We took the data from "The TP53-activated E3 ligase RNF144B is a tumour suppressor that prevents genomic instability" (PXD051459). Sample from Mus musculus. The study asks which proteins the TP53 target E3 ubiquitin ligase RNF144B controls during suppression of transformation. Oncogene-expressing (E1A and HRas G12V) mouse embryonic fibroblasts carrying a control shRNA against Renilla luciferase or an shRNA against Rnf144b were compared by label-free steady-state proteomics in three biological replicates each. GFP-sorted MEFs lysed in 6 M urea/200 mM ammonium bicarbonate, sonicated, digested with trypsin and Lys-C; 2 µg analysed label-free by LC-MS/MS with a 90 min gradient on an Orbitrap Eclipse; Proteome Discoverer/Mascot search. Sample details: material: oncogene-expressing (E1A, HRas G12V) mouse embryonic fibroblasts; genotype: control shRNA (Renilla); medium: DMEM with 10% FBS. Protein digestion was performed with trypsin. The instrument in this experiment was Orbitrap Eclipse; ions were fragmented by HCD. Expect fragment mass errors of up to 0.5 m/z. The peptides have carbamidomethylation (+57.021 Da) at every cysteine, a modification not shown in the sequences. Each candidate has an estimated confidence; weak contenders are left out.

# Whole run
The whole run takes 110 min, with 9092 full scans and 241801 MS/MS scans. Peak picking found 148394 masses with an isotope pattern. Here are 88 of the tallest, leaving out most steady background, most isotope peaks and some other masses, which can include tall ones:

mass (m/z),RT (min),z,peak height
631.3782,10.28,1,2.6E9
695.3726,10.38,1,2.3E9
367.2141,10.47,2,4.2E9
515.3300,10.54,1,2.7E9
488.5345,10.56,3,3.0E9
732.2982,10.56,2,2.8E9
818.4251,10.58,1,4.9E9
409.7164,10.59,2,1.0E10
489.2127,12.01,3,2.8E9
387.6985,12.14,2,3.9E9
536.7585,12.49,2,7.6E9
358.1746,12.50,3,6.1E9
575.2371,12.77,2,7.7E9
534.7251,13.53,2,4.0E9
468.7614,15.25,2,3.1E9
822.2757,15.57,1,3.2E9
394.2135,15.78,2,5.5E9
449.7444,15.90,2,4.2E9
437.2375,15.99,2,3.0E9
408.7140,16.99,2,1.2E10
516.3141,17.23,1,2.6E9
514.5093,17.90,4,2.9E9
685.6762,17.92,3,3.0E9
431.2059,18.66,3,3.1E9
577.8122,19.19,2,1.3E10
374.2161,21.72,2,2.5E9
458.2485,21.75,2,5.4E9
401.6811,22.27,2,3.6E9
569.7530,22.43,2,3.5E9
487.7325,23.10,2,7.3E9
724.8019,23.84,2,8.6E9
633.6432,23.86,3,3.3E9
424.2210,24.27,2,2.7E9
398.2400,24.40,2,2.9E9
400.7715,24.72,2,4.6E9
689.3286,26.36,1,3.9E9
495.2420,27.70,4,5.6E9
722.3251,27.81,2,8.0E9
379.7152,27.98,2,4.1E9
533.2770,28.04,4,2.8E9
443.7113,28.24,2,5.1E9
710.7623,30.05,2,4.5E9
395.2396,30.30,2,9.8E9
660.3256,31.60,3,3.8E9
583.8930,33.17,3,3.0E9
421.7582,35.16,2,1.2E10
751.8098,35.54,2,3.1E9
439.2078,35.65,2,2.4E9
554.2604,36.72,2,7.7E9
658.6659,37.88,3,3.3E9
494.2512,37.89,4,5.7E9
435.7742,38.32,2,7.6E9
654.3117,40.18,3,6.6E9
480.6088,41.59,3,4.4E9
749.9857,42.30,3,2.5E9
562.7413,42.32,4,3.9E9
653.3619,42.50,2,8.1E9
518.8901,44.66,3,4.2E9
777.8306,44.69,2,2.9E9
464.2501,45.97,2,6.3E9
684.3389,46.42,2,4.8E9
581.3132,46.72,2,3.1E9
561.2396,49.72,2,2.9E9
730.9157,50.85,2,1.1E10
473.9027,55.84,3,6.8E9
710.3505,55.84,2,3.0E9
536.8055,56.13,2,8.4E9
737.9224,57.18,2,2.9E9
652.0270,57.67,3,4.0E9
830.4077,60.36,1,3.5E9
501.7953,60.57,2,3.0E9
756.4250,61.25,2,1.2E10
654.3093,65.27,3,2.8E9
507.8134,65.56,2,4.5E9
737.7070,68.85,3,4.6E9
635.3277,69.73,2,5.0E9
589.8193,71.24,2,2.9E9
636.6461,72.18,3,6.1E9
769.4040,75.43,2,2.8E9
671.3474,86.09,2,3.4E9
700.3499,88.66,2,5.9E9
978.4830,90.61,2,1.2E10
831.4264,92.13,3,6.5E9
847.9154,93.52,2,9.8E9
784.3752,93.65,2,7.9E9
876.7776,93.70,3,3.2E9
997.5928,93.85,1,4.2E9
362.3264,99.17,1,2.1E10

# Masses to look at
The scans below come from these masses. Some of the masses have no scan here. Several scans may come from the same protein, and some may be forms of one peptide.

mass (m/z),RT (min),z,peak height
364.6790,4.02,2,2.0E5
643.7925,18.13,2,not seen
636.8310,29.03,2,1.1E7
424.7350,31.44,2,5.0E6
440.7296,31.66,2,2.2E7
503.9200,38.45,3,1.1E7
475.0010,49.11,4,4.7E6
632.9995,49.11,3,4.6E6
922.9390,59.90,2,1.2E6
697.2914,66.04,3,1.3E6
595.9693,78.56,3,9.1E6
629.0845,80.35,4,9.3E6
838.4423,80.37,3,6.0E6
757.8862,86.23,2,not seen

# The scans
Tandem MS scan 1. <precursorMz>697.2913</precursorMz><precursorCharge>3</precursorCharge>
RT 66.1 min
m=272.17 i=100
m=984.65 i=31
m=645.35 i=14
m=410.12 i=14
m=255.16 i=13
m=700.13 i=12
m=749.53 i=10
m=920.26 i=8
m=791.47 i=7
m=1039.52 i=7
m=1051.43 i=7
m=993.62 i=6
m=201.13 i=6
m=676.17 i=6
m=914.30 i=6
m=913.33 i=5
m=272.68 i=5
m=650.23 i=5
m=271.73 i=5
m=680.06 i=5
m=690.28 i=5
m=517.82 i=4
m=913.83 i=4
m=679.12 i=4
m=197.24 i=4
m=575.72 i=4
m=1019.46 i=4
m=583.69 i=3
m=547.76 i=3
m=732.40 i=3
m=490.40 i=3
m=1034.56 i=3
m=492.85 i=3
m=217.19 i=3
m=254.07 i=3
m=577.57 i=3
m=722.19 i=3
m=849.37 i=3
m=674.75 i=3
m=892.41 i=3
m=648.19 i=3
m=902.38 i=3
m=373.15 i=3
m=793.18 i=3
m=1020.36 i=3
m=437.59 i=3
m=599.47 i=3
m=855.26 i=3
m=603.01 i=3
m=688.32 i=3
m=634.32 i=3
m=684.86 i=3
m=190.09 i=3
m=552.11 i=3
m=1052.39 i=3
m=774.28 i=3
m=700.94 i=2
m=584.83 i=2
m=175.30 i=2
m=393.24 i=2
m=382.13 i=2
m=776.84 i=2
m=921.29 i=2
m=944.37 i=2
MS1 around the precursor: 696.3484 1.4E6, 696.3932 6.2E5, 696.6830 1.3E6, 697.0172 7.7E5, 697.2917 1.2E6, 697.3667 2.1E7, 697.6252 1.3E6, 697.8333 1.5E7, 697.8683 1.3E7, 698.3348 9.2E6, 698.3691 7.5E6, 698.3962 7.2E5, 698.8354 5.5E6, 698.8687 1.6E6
Rank 1: KDEMDDDAMFTTLGEEDK
Probability correct: 90%
Peaks accounted for:
m/z 690.28: y_6
m/z 791.47: y_7
m/z 849.37: b_7
m/z 892.41: y_8
m/z 902.38: b_8-H2O
m/z 920.26: b_8
m/z 921.29: b_8 isotope
m/z 1039.52: y_9
m/z 1051.43: b_9
m/z 1052.39: b_9 isotope

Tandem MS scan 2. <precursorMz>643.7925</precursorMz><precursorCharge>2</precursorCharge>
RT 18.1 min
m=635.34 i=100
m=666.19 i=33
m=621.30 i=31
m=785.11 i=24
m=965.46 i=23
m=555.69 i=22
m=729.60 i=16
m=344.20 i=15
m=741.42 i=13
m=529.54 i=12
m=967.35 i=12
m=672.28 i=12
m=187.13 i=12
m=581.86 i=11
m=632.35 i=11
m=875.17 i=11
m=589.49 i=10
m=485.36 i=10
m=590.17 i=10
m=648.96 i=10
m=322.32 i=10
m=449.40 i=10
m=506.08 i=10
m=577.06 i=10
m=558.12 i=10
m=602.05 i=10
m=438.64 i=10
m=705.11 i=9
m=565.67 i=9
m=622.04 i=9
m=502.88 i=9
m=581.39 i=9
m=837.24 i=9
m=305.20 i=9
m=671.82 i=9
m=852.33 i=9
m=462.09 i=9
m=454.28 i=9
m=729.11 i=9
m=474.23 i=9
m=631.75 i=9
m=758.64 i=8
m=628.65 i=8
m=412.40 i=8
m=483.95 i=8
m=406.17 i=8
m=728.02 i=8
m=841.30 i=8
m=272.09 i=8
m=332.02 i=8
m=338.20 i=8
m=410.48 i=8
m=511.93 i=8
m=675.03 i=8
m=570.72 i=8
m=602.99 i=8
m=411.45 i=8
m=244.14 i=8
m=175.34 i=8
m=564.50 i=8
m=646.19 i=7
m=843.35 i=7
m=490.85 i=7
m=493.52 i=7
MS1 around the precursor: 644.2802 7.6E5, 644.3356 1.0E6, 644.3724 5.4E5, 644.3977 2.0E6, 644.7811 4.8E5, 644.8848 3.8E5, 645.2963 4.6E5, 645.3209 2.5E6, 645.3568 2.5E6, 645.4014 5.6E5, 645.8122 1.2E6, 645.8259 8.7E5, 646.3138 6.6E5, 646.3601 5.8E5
Rank 1: RYGEDSEQFR
Probability correct: 75%
Peaks accounted for:
m/z 175.34: y_1
m/z 305.20: y_2-NH3
m/z 322.32: y_2
m/z 506.08: b_4
m/z 621.30: b_5
m/z 666.19: y_5
m/z 837.24: b_7
m/z 965.46: b_8
m/z 967.35: y_8

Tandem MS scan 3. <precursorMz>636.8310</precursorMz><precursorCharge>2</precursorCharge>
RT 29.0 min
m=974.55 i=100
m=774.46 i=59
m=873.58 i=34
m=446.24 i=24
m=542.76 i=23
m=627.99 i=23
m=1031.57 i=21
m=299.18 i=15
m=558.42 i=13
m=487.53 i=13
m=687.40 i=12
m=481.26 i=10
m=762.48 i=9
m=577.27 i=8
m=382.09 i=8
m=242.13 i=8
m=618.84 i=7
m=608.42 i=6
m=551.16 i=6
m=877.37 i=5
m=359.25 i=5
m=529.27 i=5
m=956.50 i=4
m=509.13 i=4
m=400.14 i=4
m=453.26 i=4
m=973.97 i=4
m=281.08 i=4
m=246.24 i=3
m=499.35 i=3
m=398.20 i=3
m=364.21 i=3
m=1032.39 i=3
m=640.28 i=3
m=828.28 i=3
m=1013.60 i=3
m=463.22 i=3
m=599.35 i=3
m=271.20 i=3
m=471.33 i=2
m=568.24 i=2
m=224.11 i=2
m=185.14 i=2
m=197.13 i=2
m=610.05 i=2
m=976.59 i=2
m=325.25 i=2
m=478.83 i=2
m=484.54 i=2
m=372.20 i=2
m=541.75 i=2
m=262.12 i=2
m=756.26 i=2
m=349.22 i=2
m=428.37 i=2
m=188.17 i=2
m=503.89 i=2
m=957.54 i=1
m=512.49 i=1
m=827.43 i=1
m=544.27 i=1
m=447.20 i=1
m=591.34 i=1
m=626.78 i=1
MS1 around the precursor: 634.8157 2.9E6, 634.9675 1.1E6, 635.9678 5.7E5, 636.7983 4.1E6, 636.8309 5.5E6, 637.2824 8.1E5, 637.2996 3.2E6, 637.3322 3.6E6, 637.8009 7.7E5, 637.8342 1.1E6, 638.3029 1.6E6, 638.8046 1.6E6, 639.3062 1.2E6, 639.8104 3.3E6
Rank 1: GPSGTVSEAQLAR
Probability correct: 99%
Peaks accounted for:
m/z 224.11: b_3-H2O
m/z 242.13: b_3
m/z 246.24: y_2
m/z 271.20: a_4
m/z 281.08: b_4-H2O
m/z 299.18: b_4
m/z 359.25: y_3
m/z 382.09: b_5-H2O
m/z 400.14: b_5
m/z 471.33: a_6
m/z 481.26: b_6-H2O
m/z 499.35: b_6
m/z 558.42: y_5
m/z 568.24: b_7-H2O
m/z 608.42: y_12++
m/z 627.99: precursor-H2O++
m/z 687.40: y_6
m/z 774.46: y_7
m/z 873.58: y_8
m/z 956.50: y_9-H2O
m/z 974.55: y_9
m/z 1013.60: y_10-H2O
m/z 1031.57: y_10
m/z 1032.39: y_10 isotope

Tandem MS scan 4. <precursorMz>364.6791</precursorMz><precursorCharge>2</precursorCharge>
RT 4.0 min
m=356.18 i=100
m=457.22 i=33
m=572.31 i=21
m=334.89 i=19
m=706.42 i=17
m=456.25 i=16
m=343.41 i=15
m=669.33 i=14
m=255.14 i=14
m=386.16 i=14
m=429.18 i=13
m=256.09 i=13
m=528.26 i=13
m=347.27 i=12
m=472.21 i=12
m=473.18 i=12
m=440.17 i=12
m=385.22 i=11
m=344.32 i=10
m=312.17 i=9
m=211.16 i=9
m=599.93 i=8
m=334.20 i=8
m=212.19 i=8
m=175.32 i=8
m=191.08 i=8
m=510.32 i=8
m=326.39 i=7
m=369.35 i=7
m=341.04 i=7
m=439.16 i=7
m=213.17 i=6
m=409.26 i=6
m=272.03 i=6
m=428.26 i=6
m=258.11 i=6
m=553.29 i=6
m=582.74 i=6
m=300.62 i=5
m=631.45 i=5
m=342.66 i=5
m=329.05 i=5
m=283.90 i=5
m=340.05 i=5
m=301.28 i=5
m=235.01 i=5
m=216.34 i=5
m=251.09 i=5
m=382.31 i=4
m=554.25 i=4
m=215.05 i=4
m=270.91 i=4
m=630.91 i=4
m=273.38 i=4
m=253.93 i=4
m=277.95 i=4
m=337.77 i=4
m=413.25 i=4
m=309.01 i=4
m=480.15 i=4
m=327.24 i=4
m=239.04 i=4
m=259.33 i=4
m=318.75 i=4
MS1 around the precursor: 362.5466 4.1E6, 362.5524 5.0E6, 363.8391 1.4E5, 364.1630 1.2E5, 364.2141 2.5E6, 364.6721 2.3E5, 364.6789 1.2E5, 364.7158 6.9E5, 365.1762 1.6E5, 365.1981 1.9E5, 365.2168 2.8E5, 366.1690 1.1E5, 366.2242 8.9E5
Rank 1: AGPCAPR
Probability correct: 95%
Peaks accounted for:
m/z 255.14: y_2-NH3
m/z 343.41: y_3
m/z 386.16: b_4
m/z 439.16: b_5-H2O
m/z 457.22: b_5

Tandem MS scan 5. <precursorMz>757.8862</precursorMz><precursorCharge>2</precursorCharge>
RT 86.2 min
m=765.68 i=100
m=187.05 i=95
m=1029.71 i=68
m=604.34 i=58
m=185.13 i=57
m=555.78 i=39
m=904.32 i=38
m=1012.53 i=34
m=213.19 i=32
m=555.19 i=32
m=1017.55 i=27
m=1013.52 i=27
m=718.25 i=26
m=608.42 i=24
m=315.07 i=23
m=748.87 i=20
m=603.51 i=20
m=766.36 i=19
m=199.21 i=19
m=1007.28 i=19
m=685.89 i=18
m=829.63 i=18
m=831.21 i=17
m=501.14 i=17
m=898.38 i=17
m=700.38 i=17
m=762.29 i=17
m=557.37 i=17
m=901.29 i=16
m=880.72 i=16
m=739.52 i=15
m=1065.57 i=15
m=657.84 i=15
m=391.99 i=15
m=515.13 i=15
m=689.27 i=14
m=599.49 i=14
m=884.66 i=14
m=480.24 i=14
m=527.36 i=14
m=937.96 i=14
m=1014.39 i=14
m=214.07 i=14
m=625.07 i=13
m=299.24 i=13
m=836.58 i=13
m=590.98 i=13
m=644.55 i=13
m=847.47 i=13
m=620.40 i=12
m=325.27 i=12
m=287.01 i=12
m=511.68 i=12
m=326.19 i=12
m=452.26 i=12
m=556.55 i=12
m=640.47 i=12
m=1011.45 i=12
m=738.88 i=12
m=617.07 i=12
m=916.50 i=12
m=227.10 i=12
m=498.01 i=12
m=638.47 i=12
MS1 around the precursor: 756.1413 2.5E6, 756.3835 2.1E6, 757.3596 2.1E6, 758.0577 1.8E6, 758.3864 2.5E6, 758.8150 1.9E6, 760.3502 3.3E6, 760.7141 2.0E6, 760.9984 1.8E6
Rank 1: ADLPTLGFTHFQPA
Probability correct: 99%
Peaks accounted for:
m/z 187.05: y_2 or b_2
m/z 315.07: y_3
m/z 480.24: b_5-H2O
m/z 608.42: y_11++
m/z 700.38: y_6
m/z 748.87: precursor-H2O++
m/z 847.47: y_7
m/z 898.38: b_9-H2O
m/z 904.32: y_8
m/z 916.50: b_9
m/z 1017.55: y_9

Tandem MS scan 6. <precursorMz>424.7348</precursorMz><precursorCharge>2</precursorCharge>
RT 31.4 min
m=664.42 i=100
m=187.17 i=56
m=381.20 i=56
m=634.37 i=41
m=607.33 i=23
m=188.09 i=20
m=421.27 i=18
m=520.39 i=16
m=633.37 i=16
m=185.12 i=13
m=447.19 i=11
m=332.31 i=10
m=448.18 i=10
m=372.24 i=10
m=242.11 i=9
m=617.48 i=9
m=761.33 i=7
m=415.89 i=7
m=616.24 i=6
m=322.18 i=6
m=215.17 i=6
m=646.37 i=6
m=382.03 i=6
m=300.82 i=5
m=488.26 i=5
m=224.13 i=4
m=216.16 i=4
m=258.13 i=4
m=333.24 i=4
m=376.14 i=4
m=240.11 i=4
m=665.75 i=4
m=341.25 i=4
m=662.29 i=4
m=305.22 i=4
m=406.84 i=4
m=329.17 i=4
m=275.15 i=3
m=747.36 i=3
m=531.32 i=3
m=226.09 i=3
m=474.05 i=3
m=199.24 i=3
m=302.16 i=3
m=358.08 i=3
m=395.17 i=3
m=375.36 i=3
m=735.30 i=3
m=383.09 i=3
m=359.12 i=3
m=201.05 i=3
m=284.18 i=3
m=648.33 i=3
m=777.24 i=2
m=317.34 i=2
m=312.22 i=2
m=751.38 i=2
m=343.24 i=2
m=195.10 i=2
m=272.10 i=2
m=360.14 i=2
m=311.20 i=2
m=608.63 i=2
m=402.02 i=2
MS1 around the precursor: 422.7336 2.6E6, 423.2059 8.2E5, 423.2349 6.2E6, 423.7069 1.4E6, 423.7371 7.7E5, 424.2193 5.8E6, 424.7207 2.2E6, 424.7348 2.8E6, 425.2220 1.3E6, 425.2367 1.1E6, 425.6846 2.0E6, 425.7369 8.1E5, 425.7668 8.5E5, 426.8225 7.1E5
Rank 1: SPGSVVFR
Probability correct: 99%
Peaks accounted for:
m/z 185.12: b_2
m/z 224.13: b_3-H2O
m/z 242.11: b_3
m/z 311.20: b_4-H2O
m/z 322.18: y_2
m/z 329.17: b_4
m/z 372.24: y_7-H2O++
m/z 381.20: y_7++
m/z 421.27: y_3
m/z 520.39: y_4
m/z 607.33: y_5
m/z 664.42: y_6

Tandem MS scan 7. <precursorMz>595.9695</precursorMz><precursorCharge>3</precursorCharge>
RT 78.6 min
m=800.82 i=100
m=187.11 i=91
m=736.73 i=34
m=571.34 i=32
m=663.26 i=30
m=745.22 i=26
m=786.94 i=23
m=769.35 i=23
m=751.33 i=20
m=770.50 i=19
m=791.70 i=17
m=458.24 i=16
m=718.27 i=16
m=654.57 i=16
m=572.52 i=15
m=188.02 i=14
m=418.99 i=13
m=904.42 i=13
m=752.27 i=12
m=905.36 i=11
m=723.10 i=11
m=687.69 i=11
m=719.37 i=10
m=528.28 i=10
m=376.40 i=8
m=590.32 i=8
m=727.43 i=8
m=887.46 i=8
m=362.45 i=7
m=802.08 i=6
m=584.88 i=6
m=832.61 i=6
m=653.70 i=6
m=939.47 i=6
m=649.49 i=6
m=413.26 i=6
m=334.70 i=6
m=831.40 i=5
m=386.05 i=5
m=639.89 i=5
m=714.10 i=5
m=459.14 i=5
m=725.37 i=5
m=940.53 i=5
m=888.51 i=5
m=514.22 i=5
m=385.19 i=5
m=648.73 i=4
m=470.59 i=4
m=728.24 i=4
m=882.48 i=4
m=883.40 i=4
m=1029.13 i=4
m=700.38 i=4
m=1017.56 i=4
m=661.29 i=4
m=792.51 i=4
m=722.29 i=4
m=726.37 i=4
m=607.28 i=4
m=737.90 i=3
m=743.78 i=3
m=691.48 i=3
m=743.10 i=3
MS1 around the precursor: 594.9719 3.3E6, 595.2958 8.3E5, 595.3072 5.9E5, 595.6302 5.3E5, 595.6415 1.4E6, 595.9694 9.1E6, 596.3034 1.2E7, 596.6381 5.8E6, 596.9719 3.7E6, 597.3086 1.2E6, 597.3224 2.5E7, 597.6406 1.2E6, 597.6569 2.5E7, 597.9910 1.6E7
Relative to scan 5, the neutral mass is about 271.13 Da heavier. The peaks in common include scan 5's y_6, y_8 and y_9.
Rank 1: DRADLPTLGFTHFQPA
Probability correct: 99%
Peaks accounted for:
m/z 187.11: y_2
m/z 334.70: b_6++
m/z 385.19: b_7++
m/z 458.24: b_4
m/z 459.14: b_4 isotope
m/z 571.34: b_5
m/z 572.52: b_5 isotope
m/z 590.32: precursor-H2O+++
m/z 663.26: b_12++
m/z 700.38: y_6
m/z 722.29: y_13++
m/z 727.43: b_13-H2O++
m/z 736.73: b_13++
m/z 751.33: b_7-H2O
m/z 752.27: b_7-H2O isotope
m/z 769.35: b_7
m/z 800.82: b_14++
m/z 882.48: b_8
m/z 904.42: y_8
m/z 939.47: b_9
m/z 1017.56: y_9

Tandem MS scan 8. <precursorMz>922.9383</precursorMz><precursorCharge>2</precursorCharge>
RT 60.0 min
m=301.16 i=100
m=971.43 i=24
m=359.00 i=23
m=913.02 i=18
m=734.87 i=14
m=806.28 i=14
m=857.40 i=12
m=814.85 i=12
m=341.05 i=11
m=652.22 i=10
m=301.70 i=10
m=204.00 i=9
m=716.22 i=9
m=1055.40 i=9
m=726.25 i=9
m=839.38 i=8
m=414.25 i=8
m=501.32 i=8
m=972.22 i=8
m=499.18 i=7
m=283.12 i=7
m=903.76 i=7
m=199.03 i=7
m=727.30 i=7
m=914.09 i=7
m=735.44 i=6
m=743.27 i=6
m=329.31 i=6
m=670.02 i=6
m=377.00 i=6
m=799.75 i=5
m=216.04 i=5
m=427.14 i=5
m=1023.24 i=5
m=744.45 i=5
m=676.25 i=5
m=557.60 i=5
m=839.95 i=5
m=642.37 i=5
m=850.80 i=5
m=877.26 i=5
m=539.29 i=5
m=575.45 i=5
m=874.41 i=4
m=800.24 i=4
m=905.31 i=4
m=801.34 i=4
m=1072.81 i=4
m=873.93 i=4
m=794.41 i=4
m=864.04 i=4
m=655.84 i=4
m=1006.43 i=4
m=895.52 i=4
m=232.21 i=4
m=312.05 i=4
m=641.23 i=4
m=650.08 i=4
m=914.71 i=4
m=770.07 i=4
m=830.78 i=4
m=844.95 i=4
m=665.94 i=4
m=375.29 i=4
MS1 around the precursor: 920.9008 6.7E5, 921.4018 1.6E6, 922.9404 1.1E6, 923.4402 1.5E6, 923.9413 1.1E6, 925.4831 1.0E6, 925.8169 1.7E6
Rank 1: ESCPTLGEGGDTGGLIPGK
Probability correct: 99%
Peaks accounted for:
m/z 199.03: b_2-H2O
m/z 204.00: y_2
m/z 283.12: y_3-H2O
m/z 301.16: y_3
m/z 359.00: b_3-H2O
m/z 377.00: b_3
m/z 414.25: y_4
m/z 641.23: y_7
m/z 734.87: y_16++
m/z 814.85: y_17++
m/z 839.38: y_9-H2O
m/z 857.40: y_9
m/z 874.41: b_8
m/z 971.43: y_11

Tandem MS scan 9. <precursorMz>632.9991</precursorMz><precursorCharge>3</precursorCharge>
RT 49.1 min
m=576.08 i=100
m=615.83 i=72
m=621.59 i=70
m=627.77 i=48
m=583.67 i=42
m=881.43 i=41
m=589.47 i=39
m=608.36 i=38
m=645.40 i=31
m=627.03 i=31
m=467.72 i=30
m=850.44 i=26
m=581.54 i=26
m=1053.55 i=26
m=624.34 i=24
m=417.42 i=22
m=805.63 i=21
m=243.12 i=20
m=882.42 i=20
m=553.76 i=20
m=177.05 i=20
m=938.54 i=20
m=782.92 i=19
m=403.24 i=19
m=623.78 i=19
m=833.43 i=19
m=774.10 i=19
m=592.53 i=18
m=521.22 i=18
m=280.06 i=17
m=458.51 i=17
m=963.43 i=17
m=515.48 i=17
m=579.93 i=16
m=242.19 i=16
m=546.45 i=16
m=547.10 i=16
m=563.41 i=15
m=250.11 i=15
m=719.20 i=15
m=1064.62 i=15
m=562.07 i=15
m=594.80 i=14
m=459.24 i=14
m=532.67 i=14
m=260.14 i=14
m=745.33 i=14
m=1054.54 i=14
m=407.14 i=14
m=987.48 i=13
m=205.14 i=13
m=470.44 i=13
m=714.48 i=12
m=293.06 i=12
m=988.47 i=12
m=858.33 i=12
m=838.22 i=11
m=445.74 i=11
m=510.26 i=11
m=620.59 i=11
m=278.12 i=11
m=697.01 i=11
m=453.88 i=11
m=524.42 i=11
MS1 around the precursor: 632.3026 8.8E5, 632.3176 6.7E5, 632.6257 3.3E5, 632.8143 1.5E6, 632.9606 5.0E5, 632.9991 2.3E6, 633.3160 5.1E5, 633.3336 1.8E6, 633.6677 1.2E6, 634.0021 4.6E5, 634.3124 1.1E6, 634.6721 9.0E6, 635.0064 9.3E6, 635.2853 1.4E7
Rank 1: GFQHLLHTLNQPNHQL
Probability correct: 99%
Peaks accounted for:
m/z 177.05: a_2
m/z 205.14: b_2
m/z 242.19: y_2-H2O
m/z 243.12: y_2-NH3
m/z 260.14: y_2
m/z 417.42: b_7++
m/z 467.72: b_8++
m/z 470.44: b_4
m/z 515.48: b_9-H2O++
m/z 532.67: y_9++
m/z 581.54: b_10++
m/z 589.47: b_15+++
m/z 608.36: y_5
m/z 627.03: precursor-H2O+++
m/z 645.40: b_11++
m/z 714.48: y_12++
m/z 782.92: y_13++
m/z 833.43: b_7
m/z 850.44: y_7
m/z 963.43: y_8
m/z 1064.62: y_9

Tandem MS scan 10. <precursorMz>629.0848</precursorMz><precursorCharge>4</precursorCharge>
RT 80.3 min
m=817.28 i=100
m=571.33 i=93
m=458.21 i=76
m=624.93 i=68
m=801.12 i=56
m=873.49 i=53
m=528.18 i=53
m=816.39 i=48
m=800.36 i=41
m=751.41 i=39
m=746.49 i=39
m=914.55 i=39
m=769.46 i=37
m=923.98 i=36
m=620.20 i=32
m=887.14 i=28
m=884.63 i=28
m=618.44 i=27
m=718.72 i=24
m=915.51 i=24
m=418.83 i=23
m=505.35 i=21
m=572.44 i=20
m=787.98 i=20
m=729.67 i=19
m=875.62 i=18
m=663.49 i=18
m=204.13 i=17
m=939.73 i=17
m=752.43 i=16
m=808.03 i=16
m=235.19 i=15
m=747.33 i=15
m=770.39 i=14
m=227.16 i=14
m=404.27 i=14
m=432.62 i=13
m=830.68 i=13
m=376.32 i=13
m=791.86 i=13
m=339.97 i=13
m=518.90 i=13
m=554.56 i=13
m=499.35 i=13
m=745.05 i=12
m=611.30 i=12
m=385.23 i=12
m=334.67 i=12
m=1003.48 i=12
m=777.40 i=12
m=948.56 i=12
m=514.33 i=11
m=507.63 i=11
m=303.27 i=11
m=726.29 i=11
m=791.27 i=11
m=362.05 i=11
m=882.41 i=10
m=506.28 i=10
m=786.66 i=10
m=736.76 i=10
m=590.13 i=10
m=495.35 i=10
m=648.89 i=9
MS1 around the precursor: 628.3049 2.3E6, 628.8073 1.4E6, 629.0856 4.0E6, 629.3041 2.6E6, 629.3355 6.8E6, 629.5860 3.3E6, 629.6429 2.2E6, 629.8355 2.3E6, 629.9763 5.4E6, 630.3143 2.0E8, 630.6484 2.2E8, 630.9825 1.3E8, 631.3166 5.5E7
Against scan 7, the neutral mass is about 727.42 Da heavier. The peaks in common include scan 7's b_4, b_5, b_6++, b_7, b_7++ and b_13++. Shifted by that mass: that scan's y_2 to 914.55 (y_9 here).
Rank 1: DRADLPTLGFTHFQPAQLTTVGK
Probability correct: 99%
Peaks accounted for:
m/z 204.13: y_2
m/z 303.27: y_3
m/z 334.67: b_6++
m/z 385.23: b_7++
m/z 404.27: y_4
m/z 458.21: b_4
m/z 505.35: y_5
m/z 571.33: b_5
m/z 572.44: b_5 isotope
m/z 618.44: y_6
m/z 624.93: precursor-H2O++++
m/z 736.76: b_13++
m/z 746.49: y_7
m/z 747.33: y_7 isotope
m/z 751.41: b_7-H2O
m/z 769.46: b_7
m/z 770.39: b_7 isotope
m/z 787.98: y_14++
m/z 800.36: b_14++ or y_22+++
m/z 816.39: y_15++
m/z 875.62: b_16-H2O++
m/z 884.63: b_16++
m/z 914.55: y_9
m/z 915.51: y_9 isotope
m/z 923.98: y_17++
m/z 948.56: b_17++

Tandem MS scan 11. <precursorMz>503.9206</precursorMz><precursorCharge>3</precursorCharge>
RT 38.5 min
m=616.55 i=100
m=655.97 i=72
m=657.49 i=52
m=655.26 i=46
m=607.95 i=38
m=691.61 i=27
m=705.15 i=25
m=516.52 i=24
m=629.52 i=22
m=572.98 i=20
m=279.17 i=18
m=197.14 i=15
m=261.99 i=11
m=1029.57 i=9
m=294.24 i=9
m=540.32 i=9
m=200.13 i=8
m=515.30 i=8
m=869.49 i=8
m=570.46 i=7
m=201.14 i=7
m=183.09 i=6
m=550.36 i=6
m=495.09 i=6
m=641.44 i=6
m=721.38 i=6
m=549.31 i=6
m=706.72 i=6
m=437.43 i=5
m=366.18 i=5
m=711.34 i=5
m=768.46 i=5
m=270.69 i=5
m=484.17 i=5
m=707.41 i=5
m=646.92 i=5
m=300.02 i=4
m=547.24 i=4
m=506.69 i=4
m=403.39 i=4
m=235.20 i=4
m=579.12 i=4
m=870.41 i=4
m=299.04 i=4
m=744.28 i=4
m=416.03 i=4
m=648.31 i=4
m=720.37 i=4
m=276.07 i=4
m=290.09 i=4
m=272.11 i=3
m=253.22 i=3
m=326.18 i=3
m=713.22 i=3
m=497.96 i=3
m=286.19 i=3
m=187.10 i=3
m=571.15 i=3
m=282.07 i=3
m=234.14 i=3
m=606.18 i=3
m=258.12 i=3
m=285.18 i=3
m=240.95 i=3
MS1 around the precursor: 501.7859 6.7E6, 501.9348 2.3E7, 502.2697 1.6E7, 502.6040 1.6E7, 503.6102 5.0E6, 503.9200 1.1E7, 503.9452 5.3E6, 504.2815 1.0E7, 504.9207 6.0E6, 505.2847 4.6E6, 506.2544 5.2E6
Rank 1: PVVGQCTIDHLDR
Probability correct: 99%
Peaks accounted for:
m/z 197.14: b_2
m/z 270.69: y_4++
m/z 279.17: b_3-NH3
m/z 290.09: y_2
m/z 403.39: y_3
m/z 515.30: y_8++
m/z 540.32: y_4
m/z 607.95: y_10++
m/z 641.44: b_6
m/z 655.26: y_5
m/z 657.49: y_11++
m/z 768.46: y_6
m/z 869.49: y_7
m/z 870.41: y_7 isotope
m/z 1029.57: y_8

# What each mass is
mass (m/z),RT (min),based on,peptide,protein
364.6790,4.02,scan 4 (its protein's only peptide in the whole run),AGPCAPR,Uncharacterized protein (Q8BV35) (rests on one peptide)
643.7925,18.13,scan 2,RYGEDSEQFR (uncertain),"Atp6ap2, if the peptide is right"
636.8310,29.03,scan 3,GPSGTVSEAQLAR,Myof
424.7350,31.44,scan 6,SPGSVVFR,Atp6ap2
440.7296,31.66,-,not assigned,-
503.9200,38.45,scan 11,PVVGQCTIDHLDR,Myof
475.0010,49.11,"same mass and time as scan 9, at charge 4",GFQHLLHTLNQPNHQL,"SERPINA1 of Bos taurus, a contaminant"
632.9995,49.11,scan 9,GFQHLLHTLNQPNHQL,"SERPINA1 of Bos taurus, a contaminant"
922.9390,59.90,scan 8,ESCPTLGEGGDTGGLIPGK,Heatr5b
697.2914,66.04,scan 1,KDEMDDDAMFTTLGEEDK,Heatr5b
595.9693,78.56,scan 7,DRADLPTLGFTHFQPA,Adsl
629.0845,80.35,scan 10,DRADLPTLGFTHFQPAQLTTVGK,Adsl
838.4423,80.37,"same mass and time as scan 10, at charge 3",DRADLPTLGFTHFQPAQLTTVGK,Adsl
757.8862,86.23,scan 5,ADLPTLGFTHFQPA,Adsl

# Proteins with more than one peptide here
- Scans 1 and 8: 2 peptides of HEAT repeat-containing protein 5B (Heatr5b, Q8C547). These scans cover residues 1219-1236 and 1691-1709 of its 2070 residues.
- Scans 3 and 11: 2 peptides of Myoferlin (Myof, Q69ZN7). These scans cover residues 168-180 and 1374-1386 of its 2048 residues.
- Scans 5, 7 and 10: 3 peptides of Adenylosuccinate lyase (Adsl, P54822). These scans cover residues 148-170 of its 484 residues.